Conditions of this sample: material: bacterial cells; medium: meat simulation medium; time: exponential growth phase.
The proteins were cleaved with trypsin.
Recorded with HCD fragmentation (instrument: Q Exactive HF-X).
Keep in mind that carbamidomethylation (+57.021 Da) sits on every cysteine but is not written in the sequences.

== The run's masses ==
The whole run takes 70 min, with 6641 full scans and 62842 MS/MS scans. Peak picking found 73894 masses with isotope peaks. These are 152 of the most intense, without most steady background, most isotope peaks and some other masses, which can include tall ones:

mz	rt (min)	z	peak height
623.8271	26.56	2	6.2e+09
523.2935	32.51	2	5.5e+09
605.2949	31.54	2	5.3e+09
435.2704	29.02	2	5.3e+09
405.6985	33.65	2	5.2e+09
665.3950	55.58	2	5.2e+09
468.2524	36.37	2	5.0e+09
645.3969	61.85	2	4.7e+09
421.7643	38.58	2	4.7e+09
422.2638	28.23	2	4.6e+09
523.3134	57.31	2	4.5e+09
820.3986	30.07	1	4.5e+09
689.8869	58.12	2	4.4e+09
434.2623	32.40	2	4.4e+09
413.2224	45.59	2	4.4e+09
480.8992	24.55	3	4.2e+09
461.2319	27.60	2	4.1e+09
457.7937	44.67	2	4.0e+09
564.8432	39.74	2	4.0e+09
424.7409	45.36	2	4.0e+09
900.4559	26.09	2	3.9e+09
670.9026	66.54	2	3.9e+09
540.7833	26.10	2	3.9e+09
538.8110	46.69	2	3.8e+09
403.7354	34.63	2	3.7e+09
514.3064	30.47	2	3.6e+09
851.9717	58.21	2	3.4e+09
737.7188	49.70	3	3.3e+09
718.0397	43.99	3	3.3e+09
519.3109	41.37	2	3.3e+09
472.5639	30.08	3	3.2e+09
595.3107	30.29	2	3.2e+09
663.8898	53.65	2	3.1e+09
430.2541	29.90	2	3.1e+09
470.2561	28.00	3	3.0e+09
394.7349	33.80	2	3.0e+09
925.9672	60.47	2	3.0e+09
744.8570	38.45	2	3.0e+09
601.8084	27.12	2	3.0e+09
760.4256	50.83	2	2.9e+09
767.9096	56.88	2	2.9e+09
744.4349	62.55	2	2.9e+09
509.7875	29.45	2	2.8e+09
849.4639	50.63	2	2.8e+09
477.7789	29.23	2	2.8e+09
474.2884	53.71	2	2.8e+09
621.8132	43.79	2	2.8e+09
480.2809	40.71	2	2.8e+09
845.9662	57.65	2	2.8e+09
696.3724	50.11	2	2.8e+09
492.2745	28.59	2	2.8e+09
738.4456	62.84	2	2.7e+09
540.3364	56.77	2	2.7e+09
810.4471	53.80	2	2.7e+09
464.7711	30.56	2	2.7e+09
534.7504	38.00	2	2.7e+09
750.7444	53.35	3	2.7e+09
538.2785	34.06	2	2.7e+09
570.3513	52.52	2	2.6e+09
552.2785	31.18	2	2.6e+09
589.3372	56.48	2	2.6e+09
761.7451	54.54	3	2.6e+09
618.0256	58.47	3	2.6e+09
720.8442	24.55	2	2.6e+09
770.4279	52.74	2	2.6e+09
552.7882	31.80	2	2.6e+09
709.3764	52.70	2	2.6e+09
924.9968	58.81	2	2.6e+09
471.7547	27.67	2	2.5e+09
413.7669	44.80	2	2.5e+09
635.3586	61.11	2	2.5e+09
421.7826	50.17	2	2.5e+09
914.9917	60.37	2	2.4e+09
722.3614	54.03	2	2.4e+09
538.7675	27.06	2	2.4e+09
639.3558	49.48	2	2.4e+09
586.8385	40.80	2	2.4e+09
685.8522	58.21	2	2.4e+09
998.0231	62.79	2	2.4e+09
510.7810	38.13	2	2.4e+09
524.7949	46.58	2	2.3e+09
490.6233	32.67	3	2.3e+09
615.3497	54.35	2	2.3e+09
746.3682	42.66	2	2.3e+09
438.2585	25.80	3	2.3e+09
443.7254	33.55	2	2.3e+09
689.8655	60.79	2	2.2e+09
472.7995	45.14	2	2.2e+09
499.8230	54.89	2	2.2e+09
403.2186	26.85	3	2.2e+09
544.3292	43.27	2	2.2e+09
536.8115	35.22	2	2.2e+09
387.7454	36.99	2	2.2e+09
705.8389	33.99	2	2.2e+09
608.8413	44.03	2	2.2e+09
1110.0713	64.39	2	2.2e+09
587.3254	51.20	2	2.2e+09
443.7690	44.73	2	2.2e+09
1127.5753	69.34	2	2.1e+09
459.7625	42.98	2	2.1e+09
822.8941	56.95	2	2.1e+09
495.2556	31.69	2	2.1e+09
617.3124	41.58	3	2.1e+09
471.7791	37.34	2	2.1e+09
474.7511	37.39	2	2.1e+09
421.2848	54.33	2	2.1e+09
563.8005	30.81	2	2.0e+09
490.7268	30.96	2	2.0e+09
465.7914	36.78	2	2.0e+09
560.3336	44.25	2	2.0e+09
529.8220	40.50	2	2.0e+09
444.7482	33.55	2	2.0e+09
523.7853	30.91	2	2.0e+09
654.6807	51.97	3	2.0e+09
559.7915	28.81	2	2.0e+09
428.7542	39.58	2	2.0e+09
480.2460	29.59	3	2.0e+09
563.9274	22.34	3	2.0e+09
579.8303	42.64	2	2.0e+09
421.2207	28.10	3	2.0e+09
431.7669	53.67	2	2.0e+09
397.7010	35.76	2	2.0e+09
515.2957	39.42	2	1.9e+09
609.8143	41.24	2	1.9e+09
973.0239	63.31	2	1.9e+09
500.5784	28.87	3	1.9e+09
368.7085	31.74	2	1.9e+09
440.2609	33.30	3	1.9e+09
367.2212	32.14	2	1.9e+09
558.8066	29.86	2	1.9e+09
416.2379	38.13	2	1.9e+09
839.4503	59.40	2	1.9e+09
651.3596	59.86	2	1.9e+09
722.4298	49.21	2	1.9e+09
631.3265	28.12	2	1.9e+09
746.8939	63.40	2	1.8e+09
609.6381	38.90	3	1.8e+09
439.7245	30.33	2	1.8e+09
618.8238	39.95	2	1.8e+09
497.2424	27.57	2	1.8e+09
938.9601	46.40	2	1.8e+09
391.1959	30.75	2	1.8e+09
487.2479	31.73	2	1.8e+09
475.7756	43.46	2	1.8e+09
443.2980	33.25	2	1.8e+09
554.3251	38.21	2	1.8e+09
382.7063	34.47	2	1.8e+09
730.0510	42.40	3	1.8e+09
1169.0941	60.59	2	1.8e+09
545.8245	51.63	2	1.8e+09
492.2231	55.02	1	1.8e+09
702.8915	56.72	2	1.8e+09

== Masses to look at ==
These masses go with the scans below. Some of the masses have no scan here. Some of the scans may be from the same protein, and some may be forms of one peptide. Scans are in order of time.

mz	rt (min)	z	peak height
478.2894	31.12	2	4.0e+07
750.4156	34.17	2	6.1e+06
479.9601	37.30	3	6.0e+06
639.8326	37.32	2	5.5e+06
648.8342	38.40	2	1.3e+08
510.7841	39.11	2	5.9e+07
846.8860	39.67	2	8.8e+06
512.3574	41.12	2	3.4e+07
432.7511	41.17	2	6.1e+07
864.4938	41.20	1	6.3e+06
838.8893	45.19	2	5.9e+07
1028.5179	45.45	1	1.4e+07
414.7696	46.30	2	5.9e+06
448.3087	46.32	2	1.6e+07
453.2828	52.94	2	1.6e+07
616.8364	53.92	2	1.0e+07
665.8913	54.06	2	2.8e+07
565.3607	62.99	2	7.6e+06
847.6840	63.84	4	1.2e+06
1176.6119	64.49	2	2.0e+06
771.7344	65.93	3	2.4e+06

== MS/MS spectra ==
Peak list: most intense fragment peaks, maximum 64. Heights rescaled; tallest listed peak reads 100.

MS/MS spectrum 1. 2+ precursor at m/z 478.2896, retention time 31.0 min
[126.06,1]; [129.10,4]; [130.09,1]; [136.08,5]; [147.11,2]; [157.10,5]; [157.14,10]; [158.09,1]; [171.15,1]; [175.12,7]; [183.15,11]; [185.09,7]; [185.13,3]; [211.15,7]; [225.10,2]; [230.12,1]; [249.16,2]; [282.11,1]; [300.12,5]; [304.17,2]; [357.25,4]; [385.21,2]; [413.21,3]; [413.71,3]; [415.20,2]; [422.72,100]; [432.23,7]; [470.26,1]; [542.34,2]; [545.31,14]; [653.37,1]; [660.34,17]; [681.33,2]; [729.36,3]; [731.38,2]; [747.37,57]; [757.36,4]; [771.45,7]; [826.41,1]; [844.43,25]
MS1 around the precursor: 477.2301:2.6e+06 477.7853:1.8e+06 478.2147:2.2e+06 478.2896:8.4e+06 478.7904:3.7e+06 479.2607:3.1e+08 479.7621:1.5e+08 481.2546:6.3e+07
Ions assigned:
m/z 147.11: y1 +K
m/z 357.25: y3 +PL
m/z 542.34: y5 +NA
m/z 771.45: y7 +TQ
m/z 185.13: b2 +AI
m/z 129.10: y1-H2O
m/z 130.09: y1-NH3
m/z 653.37: y6-NH3
m/z 157.14: a2
Shortlist:
* AITQNAPLK (fair, 65%)
* something else (speculative, 35%)
Protein: Amino acid ABC transporter substrate-binding protein/permease (RAK27_02840, A0AAW9K1D5), if the peptide is right

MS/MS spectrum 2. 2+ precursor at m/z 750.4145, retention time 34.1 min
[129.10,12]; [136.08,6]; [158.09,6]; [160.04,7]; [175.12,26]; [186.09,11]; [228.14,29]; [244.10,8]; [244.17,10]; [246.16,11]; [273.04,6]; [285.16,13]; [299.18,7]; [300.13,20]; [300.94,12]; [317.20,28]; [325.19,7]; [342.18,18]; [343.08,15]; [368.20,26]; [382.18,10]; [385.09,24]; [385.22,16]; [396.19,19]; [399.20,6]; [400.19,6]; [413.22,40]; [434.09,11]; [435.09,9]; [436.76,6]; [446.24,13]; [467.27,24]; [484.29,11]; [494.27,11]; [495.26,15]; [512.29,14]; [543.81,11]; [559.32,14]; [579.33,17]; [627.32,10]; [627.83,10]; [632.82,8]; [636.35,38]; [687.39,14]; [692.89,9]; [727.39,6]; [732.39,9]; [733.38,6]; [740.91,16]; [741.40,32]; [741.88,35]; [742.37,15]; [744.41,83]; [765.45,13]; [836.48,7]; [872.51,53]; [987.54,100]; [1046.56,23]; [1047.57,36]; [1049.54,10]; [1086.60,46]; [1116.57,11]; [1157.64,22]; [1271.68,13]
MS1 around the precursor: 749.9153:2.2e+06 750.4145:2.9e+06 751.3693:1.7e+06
Ions assigned:
m/z 175.12: y1 +R
m/z 246.16: y2 +A
m/z 317.20: y3 +A
m/z 446.24: y4 +E
m/z 559.32: y5 +L
m/z 687.39: y6 +Q
m/z 744.41: y7 +G
m/z 872.51: y8 +K
m/z 436.76: y8²⁺
m/z 987.54: y9 +D
m/z 494.27: y9²⁺
m/z 1086.60: y10 +V
m/z 543.81: y10²⁺
m/z 1157.64: y11 +A
m/z 579.33: y11²⁺
m/z 1271.68: y12 +N
m/z 636.35: y12²⁺
m/z 692.89: y13²⁺ +I
m/z 228.14: b3 +GGI
m/z 342.18: b4 +N
m/z 413.22: b5 +A
m/z 512.29: b6 +V
m/z 627.32: b7 +D
m/z 158.09: y1-NH3
m/z 727.39: y7-NH3
m/z 627.83: y12-NH3²⁺
m/z 396.19: b5-NH3
m/z 495.26: b6-NH3
m/z 385.22: a5
m/z 484.29: a6
m/z 740.91: precursor-H2O²⁺
m/z 741.40: precursor-NH3²⁺
m/z 186.09: internal NA
m/z 285.16: internal GIN
m/z 299.18: internal INA
Shortlist:
* GGINAVDKGQLEAAR via the M+1 peak (firm, 99%)
Protein: Amino acid ABC transporter substrate-binding protein/permease (RAK27_02840, A0AAW9K1D5)

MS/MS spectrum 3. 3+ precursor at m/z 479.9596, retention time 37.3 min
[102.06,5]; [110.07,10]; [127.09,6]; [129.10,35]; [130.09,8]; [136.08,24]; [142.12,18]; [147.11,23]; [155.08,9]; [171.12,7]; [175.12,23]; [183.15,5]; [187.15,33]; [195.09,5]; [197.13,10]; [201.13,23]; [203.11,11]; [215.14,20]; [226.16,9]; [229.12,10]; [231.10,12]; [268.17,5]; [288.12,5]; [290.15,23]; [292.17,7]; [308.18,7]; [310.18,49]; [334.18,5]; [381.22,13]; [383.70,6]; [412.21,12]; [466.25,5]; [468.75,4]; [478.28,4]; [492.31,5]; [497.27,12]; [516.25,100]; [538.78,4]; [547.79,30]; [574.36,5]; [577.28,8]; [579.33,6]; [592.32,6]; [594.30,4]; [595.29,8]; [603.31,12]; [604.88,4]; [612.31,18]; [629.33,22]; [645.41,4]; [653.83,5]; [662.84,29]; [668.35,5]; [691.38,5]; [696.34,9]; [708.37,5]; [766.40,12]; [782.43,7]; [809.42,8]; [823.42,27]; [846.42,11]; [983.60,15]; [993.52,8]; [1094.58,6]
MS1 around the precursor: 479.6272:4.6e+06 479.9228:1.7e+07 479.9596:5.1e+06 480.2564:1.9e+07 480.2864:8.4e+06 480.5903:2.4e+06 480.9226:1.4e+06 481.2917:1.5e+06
Ions assigned:
m/z 147.11: y1 +K
m/z 574.36: y6
m/z 983.60: y10
m/z 492.31: y10²⁺
m/z 604.88: y12²⁺ +PK
m/z 229.12: b2 +VE
m/z 129.10: y1-H2O
m/z 130.09: y1-NH3
m/z 201.13: a2
m/z 102.06: immonium E
Shortlist:
* VEPKPIQAGVGLTK via the M+1 peak (fair, 65%)
* something else (speculative, 35%)
Protein: Gfo/Idh/MocA family oxidoreductase (RAK27_01705, A0AAW9JLF0), if the peptide is right

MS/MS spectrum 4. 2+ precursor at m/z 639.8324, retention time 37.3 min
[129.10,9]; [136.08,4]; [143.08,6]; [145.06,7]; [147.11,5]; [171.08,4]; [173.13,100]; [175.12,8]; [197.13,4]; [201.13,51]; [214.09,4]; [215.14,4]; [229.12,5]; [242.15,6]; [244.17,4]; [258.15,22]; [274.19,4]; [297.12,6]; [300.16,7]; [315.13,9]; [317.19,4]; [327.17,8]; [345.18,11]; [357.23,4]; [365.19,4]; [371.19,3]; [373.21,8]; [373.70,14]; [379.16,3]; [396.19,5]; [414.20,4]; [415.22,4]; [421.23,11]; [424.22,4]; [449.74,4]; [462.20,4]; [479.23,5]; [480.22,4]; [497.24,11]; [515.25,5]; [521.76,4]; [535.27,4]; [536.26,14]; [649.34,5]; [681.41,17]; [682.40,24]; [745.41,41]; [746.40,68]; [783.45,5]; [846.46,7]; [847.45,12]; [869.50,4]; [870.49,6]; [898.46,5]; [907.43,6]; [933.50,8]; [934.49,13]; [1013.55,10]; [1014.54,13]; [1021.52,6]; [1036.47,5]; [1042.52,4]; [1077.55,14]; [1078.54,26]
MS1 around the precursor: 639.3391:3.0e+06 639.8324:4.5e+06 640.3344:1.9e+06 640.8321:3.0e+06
Ions assigned: none
Shortlist: no peptide assigned

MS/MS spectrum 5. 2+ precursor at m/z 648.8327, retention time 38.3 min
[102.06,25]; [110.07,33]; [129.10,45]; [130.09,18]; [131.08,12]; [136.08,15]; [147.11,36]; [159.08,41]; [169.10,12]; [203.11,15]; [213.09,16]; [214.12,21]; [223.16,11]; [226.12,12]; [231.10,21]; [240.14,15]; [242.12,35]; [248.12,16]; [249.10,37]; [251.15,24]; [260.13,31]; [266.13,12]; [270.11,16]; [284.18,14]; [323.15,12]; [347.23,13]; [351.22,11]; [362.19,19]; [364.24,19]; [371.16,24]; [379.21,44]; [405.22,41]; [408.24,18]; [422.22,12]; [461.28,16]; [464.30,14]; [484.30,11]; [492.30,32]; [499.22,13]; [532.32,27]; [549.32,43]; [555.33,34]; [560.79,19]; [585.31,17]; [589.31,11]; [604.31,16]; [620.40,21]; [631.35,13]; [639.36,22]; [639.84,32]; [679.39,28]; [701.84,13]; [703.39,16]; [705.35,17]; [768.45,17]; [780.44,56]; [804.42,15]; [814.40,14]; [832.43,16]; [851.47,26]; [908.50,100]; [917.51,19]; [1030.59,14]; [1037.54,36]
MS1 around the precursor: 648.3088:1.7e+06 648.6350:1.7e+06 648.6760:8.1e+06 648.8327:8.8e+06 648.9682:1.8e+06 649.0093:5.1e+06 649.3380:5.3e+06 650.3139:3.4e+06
Ions assigned:
m/z 147.11: y1 +K
m/z 347.23: y3 +SI
m/z 461.28: y4 +N
m/z 532.32: y5 +A
m/z 679.39: y6 +F
m/z 780.44: y7 +T
m/z 851.47: y8 +A
m/z 908.50: y9 +G
m/z 1037.54: y10 +E
m/z 159.08: b2 +TG
m/z 260.13: b3 +T
m/z 129.10: y1-H2O
m/z 130.09: y1-NH3
m/z 560.79: y11-H2O²⁺
m/z 589.31: y12-H2O²⁺
m/z 242.12: b3-H2O
m/z 371.16: b4-H2O
m/z 499.22: b6-H2O
m/z 131.08: a2
m/z 102.06: immonium E
Shortlist:
* TGTEGATFANSIK (firm, 99%)
Protein: Amino acid ABC transporter substrate-binding protein/permease (RAK27_02840, A0AAW9K1D5)
Likely co-fragmented peptide: KFEQAVEAGSENVASLHK/3 at m/z 648.68, with y2 284.18, b3 405.22, y4 484.30, y5 555.33, b5 604.31, b6 703.39, y7 768.45, b7 832.43

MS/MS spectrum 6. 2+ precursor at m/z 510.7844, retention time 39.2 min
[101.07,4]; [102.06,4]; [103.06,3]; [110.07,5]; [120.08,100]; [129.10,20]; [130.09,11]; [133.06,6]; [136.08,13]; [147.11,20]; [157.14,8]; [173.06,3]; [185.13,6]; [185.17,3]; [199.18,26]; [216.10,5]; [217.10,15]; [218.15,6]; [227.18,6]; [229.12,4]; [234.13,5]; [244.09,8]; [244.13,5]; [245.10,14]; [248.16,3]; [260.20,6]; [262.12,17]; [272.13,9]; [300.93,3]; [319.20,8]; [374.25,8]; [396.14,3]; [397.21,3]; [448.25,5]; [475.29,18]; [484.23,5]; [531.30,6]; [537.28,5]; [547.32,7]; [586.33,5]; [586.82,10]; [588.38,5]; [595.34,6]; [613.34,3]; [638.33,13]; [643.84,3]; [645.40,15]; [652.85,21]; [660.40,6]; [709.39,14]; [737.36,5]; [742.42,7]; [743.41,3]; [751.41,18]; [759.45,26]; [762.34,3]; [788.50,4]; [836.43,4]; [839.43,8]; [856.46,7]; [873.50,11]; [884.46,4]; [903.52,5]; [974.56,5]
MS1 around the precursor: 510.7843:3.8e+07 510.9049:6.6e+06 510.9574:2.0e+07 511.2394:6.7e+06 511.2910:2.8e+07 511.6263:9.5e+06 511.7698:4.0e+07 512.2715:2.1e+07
Ions assigned:
m/z 147.11: y1 +K
m/z 260.20: y2 +L
m/z 374.25: y3 +N
m/z 475.29: y4 +T
m/z 588.38: y5 +L
m/z 645.40: y6 +G
m/z 759.45: y7 +N
m/z 873.50: y8 +N
m/z 262.12: b2 +FN
m/z 129.10: y1-H2O
m/z 130.09: y1-NH3
m/z 742.42: y7-NH3
m/z 856.46: y8-NH3
m/z 245.10: b2-NH3
m/z 234.13: a2
m/z 216.10: internal TN
m/z 120.08: immonium F
Shortlist:
* FNNGLTNLK (firm, 99%)
Protein: Amino acid ABC transporter substrate-binding protein/permease (RAK27_02840, A0AAW9K1D5)
Likely co-fragmented peptide: ILDQSADKIVETAK/3 at m/z 510.96, with y2 218.15, b2 227.18, y3 319.20, y4 448.25, y5 547.32, y6 660.40, y7 788.50

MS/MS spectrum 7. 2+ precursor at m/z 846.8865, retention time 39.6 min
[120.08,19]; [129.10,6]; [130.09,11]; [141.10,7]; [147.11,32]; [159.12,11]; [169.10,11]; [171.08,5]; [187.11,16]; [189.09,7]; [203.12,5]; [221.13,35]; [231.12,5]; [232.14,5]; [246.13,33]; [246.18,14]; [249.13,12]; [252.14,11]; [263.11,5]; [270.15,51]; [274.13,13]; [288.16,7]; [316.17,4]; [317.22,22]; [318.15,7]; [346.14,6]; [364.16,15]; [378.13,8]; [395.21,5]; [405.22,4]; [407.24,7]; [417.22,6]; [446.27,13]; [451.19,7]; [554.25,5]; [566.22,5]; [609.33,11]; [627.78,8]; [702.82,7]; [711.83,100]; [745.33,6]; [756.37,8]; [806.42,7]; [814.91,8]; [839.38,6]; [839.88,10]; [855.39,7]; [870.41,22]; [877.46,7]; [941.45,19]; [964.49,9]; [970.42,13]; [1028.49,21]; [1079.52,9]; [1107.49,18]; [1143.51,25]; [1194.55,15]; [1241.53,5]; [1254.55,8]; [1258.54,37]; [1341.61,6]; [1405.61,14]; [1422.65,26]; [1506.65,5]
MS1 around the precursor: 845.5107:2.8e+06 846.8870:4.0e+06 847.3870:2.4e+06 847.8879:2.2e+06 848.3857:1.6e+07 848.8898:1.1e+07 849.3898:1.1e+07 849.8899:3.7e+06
Ions assigned:
m/z 147.11: y1 +K
m/z 246.18: y2 +V
m/z 317.22: y3 +A
m/z 446.27: y4 +E
m/z 609.33: y5 +Y
m/z 756.37: y6 +M[Oxidation]
m/z 870.41: y7 +N
m/z 941.45: y8 +A
m/z 1028.49: y9 +S
m/z 1143.51: y10 +D
m/z 1258.54: y11 +D
m/z 1405.61: y12 +F
m/z 1506.65: y13 +T
m/z 187.11: b2 +VS
m/z 288.16: b3 +T
m/z 129.10: y1-H2O
m/z 130.09: y1-NH3
m/z 806.42: y7-CH4SO
m/z 877.46: y8-CH4SO
m/z 964.49: y9-CH4SO
m/z 1079.52: y10-CH4SO
m/z 1194.55: y11-CH4SO
m/z 1341.61: y12-CH4SO
m/z 169.10: b2-H2O
m/z 270.15: b3-H2O
m/z 417.22: b4-H2O
m/z 159.12: a2
m/z 171.08: internal ST-H2O
m/z 189.09: internal ST
m/z 221.13: internal TF-CO
m/z 231.12: internal TF-H2O
m/z 249.13: internal TF
m/z 263.11: internal FD
m/z 346.14: internal TFD-H2O
m/z 364.16: internal TFD
m/z 378.13: internal FDD
m/z 451.19: internal STFD
m/z 120.08: immonium F
Shortlist:
* VSTFDDSANM[Oxidation]YEAVK (firm, 99%)
Protein: Amino acid ABC transporter substrate-binding protein/permease (RAK27_02840, A0AAW9K1D5)

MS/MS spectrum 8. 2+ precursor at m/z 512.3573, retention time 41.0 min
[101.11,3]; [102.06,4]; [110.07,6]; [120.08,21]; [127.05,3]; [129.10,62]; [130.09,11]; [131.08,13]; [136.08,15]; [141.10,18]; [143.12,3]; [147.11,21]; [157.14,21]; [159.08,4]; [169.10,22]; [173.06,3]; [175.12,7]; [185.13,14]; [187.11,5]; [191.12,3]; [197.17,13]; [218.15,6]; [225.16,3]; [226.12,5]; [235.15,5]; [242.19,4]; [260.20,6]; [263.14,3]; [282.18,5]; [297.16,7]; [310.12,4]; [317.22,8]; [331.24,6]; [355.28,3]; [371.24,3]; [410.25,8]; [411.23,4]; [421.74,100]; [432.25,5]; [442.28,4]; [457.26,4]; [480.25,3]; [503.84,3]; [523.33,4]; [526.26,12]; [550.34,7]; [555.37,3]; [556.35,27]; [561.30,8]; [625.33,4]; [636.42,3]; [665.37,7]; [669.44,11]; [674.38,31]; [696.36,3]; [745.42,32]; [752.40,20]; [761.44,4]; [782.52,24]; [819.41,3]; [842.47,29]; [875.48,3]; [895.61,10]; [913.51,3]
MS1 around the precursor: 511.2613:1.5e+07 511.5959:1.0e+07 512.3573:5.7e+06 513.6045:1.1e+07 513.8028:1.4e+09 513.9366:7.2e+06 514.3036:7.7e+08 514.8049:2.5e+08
Ions assigned:
m/z 147.11: y1 +K
m/z 260.20: y2 +I
m/z 331.24: y3 +A
m/z 556.35: y5 +PQ
m/z 669.44: y6 +L
m/z 782.52: y7 +I
m/z 895.61: y8 +I
m/z 242.19: b2 +KI
m/z 355.28: b3 +I
m/z 129.10: y1-H2O
m/z 130.09: y1-NH3
m/z 225.16: b2-NH3
m/z 101.11: a1
m/z 503.84: precursor-NH3²⁺
Shortlist:
* KIILPQAIK (firm, 99%)
Protein: Amino acid ABC transporter substrate-binding protein/permease (RAK27_02840, A0AAW9K1D5)

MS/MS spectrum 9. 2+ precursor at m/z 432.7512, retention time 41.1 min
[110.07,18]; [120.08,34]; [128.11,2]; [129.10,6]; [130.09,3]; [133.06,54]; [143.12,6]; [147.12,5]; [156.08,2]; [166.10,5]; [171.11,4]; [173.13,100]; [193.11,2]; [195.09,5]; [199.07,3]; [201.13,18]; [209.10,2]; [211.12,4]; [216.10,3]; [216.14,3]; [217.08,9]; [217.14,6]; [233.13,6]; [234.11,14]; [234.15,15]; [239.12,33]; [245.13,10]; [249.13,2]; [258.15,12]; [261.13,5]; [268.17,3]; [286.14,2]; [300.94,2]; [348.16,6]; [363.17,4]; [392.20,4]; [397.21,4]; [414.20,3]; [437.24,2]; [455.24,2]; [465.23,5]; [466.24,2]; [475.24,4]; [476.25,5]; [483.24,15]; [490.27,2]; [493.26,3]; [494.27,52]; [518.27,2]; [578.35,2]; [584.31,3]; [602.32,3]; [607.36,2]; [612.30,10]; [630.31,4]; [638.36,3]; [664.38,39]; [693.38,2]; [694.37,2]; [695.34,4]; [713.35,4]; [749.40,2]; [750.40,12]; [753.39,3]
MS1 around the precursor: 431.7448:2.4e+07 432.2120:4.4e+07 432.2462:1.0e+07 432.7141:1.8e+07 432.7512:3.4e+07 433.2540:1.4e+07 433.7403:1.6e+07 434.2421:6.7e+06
Ions assigned:
m/z 147.12: y1 +K
m/z 234.15: y2 +S
m/z 397.21: y3 +Y
m/z 494.27: y4 +P
m/z 607.36: y5 +L
m/z 664.38: y6 +G
m/z 201.13: b2 +SL
m/z 258.15: b3 +G
m/z 129.10: y1-H2O
m/z 130.09: y1-NH3
m/z 216.14: y2-H2O
m/z 476.25: y4-H2O
m/z 173.13: a2
m/z 143.12: internal LG-CO
m/z 171.11: internal LG
m/z 233.13: internal PY-CO
m/z 261.13: internal PY
m/z 268.17: internal GLP
m/z 348.16: internal PYS
Shortlist:
* SLGLPYSK (firm, 99%)
Protein: Amino acid ABC transporter substrate-binding protein/permease (RAK27_02840, A0AAW9K1D5)

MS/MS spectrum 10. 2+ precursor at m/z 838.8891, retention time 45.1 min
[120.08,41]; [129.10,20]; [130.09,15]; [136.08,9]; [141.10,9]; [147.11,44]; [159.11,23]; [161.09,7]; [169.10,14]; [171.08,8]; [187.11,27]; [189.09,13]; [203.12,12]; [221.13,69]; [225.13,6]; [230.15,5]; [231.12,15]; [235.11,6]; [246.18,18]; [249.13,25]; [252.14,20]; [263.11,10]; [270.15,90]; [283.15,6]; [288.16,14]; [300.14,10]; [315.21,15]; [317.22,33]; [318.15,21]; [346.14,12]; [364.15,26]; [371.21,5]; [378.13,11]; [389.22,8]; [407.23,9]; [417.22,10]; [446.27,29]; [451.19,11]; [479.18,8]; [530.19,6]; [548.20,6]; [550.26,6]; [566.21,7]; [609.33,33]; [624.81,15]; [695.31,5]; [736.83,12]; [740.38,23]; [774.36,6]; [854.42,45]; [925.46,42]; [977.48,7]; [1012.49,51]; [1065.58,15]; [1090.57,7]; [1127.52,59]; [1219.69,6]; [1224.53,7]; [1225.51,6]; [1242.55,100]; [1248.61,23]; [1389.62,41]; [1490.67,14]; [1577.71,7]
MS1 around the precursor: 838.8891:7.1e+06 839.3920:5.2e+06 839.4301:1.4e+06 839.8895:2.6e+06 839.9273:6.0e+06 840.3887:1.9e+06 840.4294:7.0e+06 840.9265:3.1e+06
Relative to scan 7, the neutral mass is about 15.99 Da lighter. Shared peaks include that scan's b2, b3, y1, y2, y3, y4 and y5. Moved by the same mass: scan 7's y6 to 740.38, y7 to 854.42, y8 to 925.46, y9 to 1012.49, y10 to 1127.52.
Ions assigned:
m/z 147.11: y1 +K
m/z 246.18: y2 +V
m/z 317.22: y3 +A
m/z 446.27: y4 +E
m/z 609.33: y5 +Y
m/z 740.38: y6 +M
m/z 854.42: y7 +N
m/z 925.46: y8 +A
m/z 1012.49: y9 +S
m/z 1127.52: y10 +D
m/z 1242.55: y11 +D
m/z 1389.62: y12 +F
m/z 695.31: y12²⁺
m/z 1490.67: y13 +T
m/z 1577.71: y14 +S
m/z 187.11: b2 +VS
m/z 288.16: b3 +T
m/z 550.26: b5 +FD
m/z 129.10: y1-H2O
m/z 130.09: y1-NH3
m/z 1224.53: y11-H2O
m/z 1225.51: y11-NH3
m/z 736.83: y13-H2O²⁺
m/z 169.10: b2-H2O
m/z 270.15: b3-H2O
m/z 417.22: b4-H2O
m/z 159.11: a2
m/z 161.09: internal ST-CO
m/z 171.08: internal ST-H2O
m/z 189.09: internal ST
m/z 221.13: internal TF-CO
m/z 231.12: internal TF-H2O
m/z 235.11: internal FD-CO
m/z 249.13: internal TF
m/z 263.11: internal FD
m/z 346.14: internal TFD-H2O
m/z 364.15: internal TFD
m/z 378.13: internal FDD
m/z 451.19: internal STFD
m/z 479.18: internal TFDD
m/z 120.08: immonium F
m/z 136.08: immonium Y
Shortlist:
* VSTFDDSANMYEAVK (firm, 99%)
Protein: Amino acid ABC transporter substrate-binding protein/permease (RAK27_02840, A0AAW9K1D5)

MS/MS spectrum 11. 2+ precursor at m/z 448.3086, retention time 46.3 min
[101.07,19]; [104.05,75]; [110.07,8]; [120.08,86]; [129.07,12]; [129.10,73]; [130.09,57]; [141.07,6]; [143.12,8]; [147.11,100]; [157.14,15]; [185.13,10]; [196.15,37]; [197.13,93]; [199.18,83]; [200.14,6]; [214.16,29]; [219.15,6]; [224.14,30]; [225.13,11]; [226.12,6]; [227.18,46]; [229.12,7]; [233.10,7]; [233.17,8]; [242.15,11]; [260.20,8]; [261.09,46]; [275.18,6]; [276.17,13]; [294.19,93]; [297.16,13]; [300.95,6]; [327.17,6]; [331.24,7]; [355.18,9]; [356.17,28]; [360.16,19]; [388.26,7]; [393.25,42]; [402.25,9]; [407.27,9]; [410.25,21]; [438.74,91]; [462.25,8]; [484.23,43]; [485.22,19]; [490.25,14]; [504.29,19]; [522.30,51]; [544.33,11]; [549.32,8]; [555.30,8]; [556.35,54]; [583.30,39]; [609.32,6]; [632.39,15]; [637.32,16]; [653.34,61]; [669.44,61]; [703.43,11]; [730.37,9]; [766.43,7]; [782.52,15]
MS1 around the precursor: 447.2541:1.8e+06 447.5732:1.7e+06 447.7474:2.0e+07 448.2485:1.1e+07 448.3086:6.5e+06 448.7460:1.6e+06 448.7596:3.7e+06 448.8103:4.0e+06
Relative to scan 8, the neutral mass is about 128.10 Da lighter. The peaks in common include scan 8's y1, y2, y3, y5, y6 and y7. Moved by the same mass: that scan's b3 to 227.18 (b2 here).
Ions assigned:
m/z 147.11: y1 +K
m/z 260.20: y2 +I
m/z 331.24: y3 +A
m/z 556.35: y5 +PQ
m/z 669.44: y6 +L
m/z 782.52: y7 +I
m/z 227.18: b2 +II
m/z 129.10: y1-H2O
m/z 130.09: y1-NH3
m/z 199.18: a2
m/z 297.16: internal PQA
m/z 410.25: internal LPQA
m/z 101.07: immonium Q
Shortlist:
* IILPQAIK (firm, 99%)
Protein: Amino acid ABC transporter substrate-binding protein/permease (RAK27_02840, A0AAW9K1D5)

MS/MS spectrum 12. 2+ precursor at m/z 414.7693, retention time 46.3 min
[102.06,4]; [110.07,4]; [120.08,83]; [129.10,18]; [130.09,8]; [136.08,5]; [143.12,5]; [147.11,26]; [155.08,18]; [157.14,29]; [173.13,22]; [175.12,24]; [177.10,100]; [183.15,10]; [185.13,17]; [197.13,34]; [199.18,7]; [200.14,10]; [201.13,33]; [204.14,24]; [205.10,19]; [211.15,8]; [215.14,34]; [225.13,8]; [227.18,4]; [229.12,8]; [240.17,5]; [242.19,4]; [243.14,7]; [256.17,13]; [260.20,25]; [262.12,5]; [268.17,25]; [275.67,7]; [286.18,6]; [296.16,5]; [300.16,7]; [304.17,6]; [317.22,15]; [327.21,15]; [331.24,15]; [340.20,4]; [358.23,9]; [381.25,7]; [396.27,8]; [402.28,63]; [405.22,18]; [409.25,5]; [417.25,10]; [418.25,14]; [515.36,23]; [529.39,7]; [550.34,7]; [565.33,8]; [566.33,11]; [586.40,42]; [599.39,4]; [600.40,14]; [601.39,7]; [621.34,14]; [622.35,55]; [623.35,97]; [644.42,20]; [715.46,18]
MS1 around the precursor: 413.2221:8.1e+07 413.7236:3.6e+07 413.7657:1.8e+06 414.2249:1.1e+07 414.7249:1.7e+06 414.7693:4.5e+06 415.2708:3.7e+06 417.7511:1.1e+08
Ions assigned:
m/z 147.11: y1 +K
m/z 260.20: y2 +L
m/z 331.24: y3 +A
m/z 402.28: y4 +A
m/z 515.36: y5 +I
m/z 586.40: y6 +A
m/z 243.14: b2 +EL
m/z 129.10: y1-H2O
m/z 130.09: y1-NH3
m/z 242.19: y2-H2O
m/z 225.13: b2-H2O
m/z 296.16: b3-H2O
m/z 409.25: b4-H2O
m/z 102.06: a1
m/z 215.14: a2
m/z 286.18: a3
m/z 256.17: internal AIA
m/z 327.21: internal AIAA
Shortlist:
* ELAIAALK (firm, 99%)
Protein: Gfo/Idh/MocA family oxidoreductase (RAK27_01705, A0AAW9JLF0)

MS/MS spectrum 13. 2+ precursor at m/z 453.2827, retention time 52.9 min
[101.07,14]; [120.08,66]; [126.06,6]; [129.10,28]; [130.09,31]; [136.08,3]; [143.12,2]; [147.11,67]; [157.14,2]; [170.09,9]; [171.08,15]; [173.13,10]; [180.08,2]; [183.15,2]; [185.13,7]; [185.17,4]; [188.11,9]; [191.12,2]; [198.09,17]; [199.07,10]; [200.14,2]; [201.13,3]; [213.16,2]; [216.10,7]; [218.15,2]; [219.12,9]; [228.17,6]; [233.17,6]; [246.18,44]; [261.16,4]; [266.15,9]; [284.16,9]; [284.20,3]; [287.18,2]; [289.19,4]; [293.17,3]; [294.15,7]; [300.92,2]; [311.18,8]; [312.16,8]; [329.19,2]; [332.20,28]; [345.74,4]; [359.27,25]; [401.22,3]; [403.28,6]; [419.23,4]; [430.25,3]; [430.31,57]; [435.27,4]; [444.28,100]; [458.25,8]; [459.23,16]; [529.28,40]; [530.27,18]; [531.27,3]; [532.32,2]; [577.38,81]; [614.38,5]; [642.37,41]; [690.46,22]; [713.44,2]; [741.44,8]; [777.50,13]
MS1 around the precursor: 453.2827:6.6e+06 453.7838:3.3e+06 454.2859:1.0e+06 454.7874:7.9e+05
Ions assigned:
m/z 147.11: y1 +K
m/z 246.18: y2 +V
m/z 359.27: y3 +L
m/z 430.31: y4 +A
m/z 577.38: y5 +F
m/z 289.19: y5²⁺
m/z 690.46: y6 +I
m/z 345.74: y6²⁺
m/z 777.50: y7 +S
m/z 216.10: b2 +QS
m/z 329.19: b3 +I
m/z 129.10: y1-H2O
m/z 130.09: y1-NH3
m/z 228.17: y2-H2O
m/z 198.09: b2-H2O
m/z 199.07: b2-NH3
m/z 311.18: b3-H2O
m/z 312.16: b3-NH3
m/z 458.25: b4-H2O
m/z 459.23: b4-NH3
m/z 529.28: b5-H2O
m/z 642.37: b6-H2O
m/z 741.44: b7-H2O
m/z 101.07: a1
m/z 188.11: a2
m/z 444.28: precursor-H2O²⁺
m/z 157.14: internal AL-CO
m/z 173.13: internal SI-CO
m/z 185.13: internal AL
m/z 185.17: internal LV-CO
m/z 191.12: internal FA-CO
m/z 201.13: internal SI
m/z 213.16: internal LV
m/z 219.12: internal FA
m/z 233.17: internal IF-CO
m/z 261.16: internal IF
m/z 284.20: internal ALV
m/z 332.20: internal IFA
m/z 419.23: internal SIFA
m/z 120.08: immonium F
Shortlist:
* QSIFALVK (firm, 99%)
Protein: Amino acid ABC transporter substrate-binding protein/permease (RAK27_02840, A0AAW9K1D5)

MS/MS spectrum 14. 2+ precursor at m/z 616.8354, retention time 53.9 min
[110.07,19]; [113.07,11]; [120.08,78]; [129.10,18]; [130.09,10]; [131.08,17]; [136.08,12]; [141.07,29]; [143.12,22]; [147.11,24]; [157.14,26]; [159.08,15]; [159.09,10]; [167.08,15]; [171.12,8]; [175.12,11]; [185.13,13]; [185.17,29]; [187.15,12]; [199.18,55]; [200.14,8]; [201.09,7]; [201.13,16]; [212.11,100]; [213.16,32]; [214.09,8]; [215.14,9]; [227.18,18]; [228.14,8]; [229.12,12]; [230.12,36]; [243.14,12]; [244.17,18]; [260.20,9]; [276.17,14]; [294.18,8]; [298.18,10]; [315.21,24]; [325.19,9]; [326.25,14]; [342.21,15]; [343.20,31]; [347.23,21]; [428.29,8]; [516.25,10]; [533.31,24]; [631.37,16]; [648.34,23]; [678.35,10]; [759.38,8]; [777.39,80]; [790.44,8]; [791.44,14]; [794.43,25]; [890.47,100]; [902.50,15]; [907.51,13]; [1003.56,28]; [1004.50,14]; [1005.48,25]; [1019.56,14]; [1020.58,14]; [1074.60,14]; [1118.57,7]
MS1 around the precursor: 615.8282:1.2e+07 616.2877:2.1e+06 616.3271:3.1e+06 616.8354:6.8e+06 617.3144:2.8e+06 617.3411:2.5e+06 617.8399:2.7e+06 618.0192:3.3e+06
Ions assigned:
m/z 147.11: y1 +K
m/z 260.20: y2 +L
m/z 347.23: y3 +S
m/z 533.31: y4 +W
m/z 648.34: y5 +D
m/z 777.39: y6 +E
m/z 890.47: y7 +I
m/z 1003.56: y8 +L
m/z 1074.60: y9 +A
m/z 159.08: b2 +GT
m/z 230.12: b3 +A
m/z 343.20: b4 +L
m/z 129.10: y1-H2O
m/z 130.09: y1-NH3
m/z 759.38: y6-H2O
m/z 141.07: b2-H2O
m/z 212.11: b3-H2O
m/z 325.19: b4-H2O
m/z 131.08: a2
m/z 315.21: a4
m/z 157.14: internal AL-CO
m/z 185.13: internal AL
m/z 199.18: internal LI-CO
m/z 201.13: internal SL
m/z 215.14: internal IE-CO
m/z 227.18: internal LI
m/z 243.14: internal IE
m/z 159.09: immonium W
Shortlist:
* GTALIEDWSLK (firm, 99%)
Protein: Gfo/Idh/MocA family oxidoreductase (RAK27_01705, A0AAW9JLF0)

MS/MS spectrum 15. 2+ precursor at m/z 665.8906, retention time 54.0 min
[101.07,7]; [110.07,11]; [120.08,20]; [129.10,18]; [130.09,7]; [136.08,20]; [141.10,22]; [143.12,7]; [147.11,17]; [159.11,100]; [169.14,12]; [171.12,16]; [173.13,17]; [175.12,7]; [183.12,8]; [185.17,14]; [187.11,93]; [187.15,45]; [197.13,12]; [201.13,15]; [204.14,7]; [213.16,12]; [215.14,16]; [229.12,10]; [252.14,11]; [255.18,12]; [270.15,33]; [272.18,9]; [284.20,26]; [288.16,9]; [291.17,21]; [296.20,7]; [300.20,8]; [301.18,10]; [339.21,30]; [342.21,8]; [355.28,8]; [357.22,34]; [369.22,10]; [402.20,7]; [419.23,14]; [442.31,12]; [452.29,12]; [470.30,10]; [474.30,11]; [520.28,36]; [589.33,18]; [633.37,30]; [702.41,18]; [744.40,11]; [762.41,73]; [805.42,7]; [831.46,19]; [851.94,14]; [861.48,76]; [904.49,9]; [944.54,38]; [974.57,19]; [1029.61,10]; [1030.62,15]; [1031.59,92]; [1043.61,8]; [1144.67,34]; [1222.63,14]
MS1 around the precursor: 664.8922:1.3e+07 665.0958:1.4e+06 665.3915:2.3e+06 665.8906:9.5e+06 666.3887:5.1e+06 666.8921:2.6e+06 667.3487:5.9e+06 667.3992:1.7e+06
Ions assigned:
m/z 147.11: y1 +K
m/z 204.14: y2 +G
m/z 291.17: y3 +S
m/z 419.23: y4 +Q
m/z 520.28: y5 +T
m/z 633.37: y6 +L
m/z 762.41: y7 +E
m/z 861.48: y8 +V
m/z 974.57: y9 +L
m/z 1031.59: y10 +G
m/z 1144.67: y11 +I
m/z 187.11: b2 +SV
m/z 300.20: b3 +I
m/z 357.22: b4 +G
m/z 470.30: b5 +L
m/z 129.10: y1-H2O
m/z 130.09: y1-NH3
m/z 402.20: y4-NH3
m/z 744.40: y7-H2O
m/z 339.21: b4-H2O
m/z 452.29: b5-H2O
m/z 159.11: a2
m/z 442.31: a5
m/z 143.12: internal IG-CO
m/z 171.12: internal IG
m/z 185.17: internal VI-CO
m/z 187.15: internal LT-CO
m/z 197.13: internal LT-H2O
m/z 201.13: internal VE-CO
m/z 213.16: internal VI
m/z 215.14: internal LT
m/z 229.12: internal VE
m/z 284.20: internal IGL
m/z 342.21: internal LVE
m/z 101.07: immonium Q
Shortlist:
* SVIGLVELTQSGK (firm, 99%)
Protein: Amino acid ABC transporter substrate-binding protein/permease (RAK27_02840, A0AAW9K1D5)

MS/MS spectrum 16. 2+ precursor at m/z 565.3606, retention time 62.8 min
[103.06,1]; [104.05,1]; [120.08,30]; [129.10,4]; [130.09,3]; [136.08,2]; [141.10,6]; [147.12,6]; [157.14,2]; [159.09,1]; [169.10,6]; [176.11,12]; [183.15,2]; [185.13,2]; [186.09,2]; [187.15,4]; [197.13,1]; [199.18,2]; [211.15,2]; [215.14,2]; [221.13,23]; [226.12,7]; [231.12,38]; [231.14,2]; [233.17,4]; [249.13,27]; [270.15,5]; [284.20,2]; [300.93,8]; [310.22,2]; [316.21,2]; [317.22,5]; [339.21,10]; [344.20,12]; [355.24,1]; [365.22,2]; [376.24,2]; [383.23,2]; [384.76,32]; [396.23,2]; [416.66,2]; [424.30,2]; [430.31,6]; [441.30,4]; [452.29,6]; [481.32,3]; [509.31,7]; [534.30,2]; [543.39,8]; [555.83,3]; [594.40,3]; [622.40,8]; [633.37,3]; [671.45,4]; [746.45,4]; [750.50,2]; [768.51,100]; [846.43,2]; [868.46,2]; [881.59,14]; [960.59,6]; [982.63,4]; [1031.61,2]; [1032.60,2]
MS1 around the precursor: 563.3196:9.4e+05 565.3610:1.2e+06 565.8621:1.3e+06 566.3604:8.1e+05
Ions assigned:
m/z 147.12: y1 +K
m/z 317.22: y3 +GI
m/z 430.31: y4 +L
m/z 543.39: y5 +L
m/z 671.45: y6 +Q
m/z 768.51: y7 +P
m/z 384.76: y7²⁺
m/z 881.59: y8 +I
m/z 441.30: y8²⁺
m/z 982.63: y9 +T
m/z 249.13: b2 +FT
m/z 129.10: y1-H2O
m/z 130.09: y1-NH3
m/z 376.24: y7-NH3²⁺
m/z 231.12: b2-H2O
m/z 344.20: b3-H2O
m/z 221.13: a2
m/z 183.15: internal IP-CO
m/z 187.15: internal TI-CO
m/z 197.13: internal TI-H2O
m/z 211.15: internal IP
m/z 215.14: internal TI
m/z 226.12: internal PQ
m/z 284.20: internal LLG
m/z 339.21: internal IPQ
m/z 355.24: internal QLL
m/z 452.29: internal IPQL
m/z 509.31: internal PQLLG
m/z 622.40: internal PQLLGI
m/z 120.08: immonium F
Shortlist:
* FTIPQLLGIK (firm, 99%)
Protein: Amino acid ABC transporter substrate-binding protein/permease (RAK27_02840, A0AAW9K1D5)

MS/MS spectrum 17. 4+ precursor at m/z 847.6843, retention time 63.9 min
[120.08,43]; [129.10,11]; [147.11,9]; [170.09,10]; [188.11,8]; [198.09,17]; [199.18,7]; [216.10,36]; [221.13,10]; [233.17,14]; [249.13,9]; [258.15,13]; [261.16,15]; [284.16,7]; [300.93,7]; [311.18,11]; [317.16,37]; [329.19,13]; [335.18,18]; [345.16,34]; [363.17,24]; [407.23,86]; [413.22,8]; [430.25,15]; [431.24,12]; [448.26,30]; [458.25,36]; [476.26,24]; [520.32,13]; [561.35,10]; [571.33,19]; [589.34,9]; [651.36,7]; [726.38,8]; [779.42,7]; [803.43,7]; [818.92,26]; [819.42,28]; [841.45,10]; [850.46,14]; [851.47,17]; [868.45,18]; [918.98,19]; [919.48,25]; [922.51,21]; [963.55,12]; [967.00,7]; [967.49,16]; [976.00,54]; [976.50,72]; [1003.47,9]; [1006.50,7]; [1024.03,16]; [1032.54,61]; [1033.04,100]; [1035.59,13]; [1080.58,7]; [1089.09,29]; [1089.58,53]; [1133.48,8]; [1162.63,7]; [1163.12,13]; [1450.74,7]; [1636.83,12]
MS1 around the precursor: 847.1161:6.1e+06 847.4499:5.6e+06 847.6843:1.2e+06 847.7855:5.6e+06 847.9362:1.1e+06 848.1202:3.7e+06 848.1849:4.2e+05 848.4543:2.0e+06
Ions assigned: none
Shortlist: unassigned

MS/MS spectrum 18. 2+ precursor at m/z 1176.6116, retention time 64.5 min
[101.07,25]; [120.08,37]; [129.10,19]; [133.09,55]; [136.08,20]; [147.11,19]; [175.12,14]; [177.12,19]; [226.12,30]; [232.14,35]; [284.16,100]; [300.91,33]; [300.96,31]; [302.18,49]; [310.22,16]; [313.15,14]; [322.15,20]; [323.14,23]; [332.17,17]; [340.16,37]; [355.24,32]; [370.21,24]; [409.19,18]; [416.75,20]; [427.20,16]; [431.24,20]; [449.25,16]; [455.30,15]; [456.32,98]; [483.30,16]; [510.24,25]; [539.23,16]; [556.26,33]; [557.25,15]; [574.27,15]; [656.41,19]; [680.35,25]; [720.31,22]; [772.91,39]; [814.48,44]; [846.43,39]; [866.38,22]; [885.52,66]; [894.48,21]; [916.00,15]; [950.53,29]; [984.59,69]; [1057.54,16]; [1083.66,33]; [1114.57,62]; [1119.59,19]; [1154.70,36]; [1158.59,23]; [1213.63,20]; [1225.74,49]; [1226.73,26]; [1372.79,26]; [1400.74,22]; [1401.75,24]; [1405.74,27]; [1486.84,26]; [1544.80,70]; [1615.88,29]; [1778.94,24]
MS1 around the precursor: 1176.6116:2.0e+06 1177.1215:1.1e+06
Ions assigned:
m/z 147.11: y1 +K
m/z 456.32: y4 +PIV
m/z 656.41: y6 +AE
m/z 814.48: y8 +GT
m/z 885.52: y9 +A
m/z 984.59: y10 +V
m/z 1083.66: y11 +V
m/z 1154.70: y12 +A
m/z 1225.74: y13 +A
m/z 1372.79: y14 +F
m/z 1486.84: y15 +N
m/z 1615.88: y16 +E
m/z 1778.94: y17 +Y
m/z 1119.59: y21²⁺
m/z 340.16: b3 +NPQ
m/z 427.20: b4 +S
m/z 574.27: b5 +F
m/z 866.38: b7 +YE
m/z 129.10: y1-H2O
m/z 322.15: b3-H2O
m/z 323.14: b3-NH3
m/z 409.19: b4-H2O
m/z 556.26: b5-H2O
m/z 557.25: b5-NH3
m/z 720.31: b6-NH3
m/z 310.22: internal PIV
m/z 313.15: internal PQS
m/z 101.07: immonium Q
m/z 120.08: immonium F
m/z 136.08: immonium Y
Shortlist:
* NPQSFYENFAAVVAGTAEPIVK (firm, 99%)
Protein: Gfo/Idh/MocA family oxidoreductase (RAK27_01705, A0AAW9JLF0)

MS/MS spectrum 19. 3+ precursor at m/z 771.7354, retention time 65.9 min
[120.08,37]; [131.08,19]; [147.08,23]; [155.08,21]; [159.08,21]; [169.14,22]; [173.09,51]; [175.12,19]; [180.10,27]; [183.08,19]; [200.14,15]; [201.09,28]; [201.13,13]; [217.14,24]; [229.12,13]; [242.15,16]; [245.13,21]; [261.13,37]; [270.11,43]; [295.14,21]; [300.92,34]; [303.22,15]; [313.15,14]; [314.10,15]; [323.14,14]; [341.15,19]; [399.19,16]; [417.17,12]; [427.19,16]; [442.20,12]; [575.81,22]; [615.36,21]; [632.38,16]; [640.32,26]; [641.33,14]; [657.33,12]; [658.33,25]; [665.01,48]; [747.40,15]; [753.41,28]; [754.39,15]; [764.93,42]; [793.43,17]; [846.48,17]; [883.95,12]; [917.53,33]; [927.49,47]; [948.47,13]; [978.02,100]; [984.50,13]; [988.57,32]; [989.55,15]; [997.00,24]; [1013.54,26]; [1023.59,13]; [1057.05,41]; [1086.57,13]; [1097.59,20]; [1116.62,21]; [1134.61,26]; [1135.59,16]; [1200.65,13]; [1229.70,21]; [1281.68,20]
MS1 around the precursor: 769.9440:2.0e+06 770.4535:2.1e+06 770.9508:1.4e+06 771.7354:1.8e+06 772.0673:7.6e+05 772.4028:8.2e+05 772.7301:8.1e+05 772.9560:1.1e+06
Ions assigned: none
Shortlist: unidentified

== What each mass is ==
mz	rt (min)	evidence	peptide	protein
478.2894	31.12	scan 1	AITQNAPLK (uncertain)	Amino acid ABC transporter substrate-binding protein/permease (A0AAW9K1D5), if the peptide is right
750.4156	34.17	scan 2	GGINAVDKGQLEAAR via the M+1 peak	Amino acid ABC transporter substrate-binding protein/permease (A0AAW9K1D5)
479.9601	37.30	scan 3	VEPKPIQAGVGLTK via the M+1 peak (uncertain)	Gfo/Idh/MocA family oxidoreductase (A0AAW9JLF0), if the peptide is right
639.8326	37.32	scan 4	unassigned	-
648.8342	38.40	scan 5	TGTEGATFANSIK	Amino acid ABC transporter substrate-binding protein/permease (A0AAW9K1D5)
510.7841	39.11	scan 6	FNNGLTNLK	Amino acid ABC transporter substrate-binding protein/permease (A0AAW9K1D5)
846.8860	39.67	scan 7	VSTFDDSANM[Oxidation]YEAVK	Amino acid ABC transporter substrate-binding protein/permease (A0AAW9K1D5)
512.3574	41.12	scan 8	KIILPQAIK	Amino acid ABC transporter substrate-binding protein/permease (A0AAW9K1D5)
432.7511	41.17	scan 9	SLGLPYSK	Amino acid ABC transporter substrate-binding protein/permease (A0AAW9K1D5)
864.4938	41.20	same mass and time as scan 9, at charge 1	SLGLPYSK	Amino acid ABC transporter substrate-binding protein/permease (A0AAW9K1D5)
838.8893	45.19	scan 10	VSTFDDSANMYEAVK	Amino acid ABC transporter substrate-binding protein/permease (A0AAW9K1D5)
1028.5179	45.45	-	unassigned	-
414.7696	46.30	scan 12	ELAIAALK	Gfo/Idh/MocA family oxidoreductase (A0AAW9JLF0)
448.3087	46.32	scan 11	IILPQAIK	Amino acid ABC transporter substrate-binding protein/permease (A0AAW9K1D5)
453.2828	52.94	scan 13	QSIFALVK	Amino acid ABC transporter substrate-binding protein/permease (A0AAW9K1D5)
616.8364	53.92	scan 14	GTALIEDWSLK	Gfo/Idh/MocA family oxidoreductase (A0AAW9JLF0)
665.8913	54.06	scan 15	SVIGLVELTQSGK	Amino acid ABC transporter substrate-binding protein/permease (A0AAW9K1D5)
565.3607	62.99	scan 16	FTIPQLLGIK	Amino acid ABC transporter substrate-binding protein/permease (A0AAW9K1D5)
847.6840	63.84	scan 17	unassigned	-
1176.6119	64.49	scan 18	NPQSFYENFAAVVAGTAEPIVK	Gfo/Idh/MocA family oxidoreductase (A0AAW9JLF0)
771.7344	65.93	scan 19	unassigned	-

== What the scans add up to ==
- Scans 2, 5, 6, 7, 8, 9, 10, 11, 13, 15 and 16: 10 peptides of Amino acid ABC transporter substrate-binding protein/permease (RAK27_02840, A0AAW9K1D5). These scans cover residues 149-161, 168-182, 234-242, 263-270, 337-346, 371-393, 397-405 and 426-438 of its 478 residues. Scan 1 may belong here too.
- Scans 12, 14 and 18: 3 peptides of Gfo/Idh/MocA family oxidoreductase (RAK27_01705, A0AAW9JLF0). These scans cover residues 80-87, 246-256 and 303-324 of its 358 residues. Scan 3 may belong here too.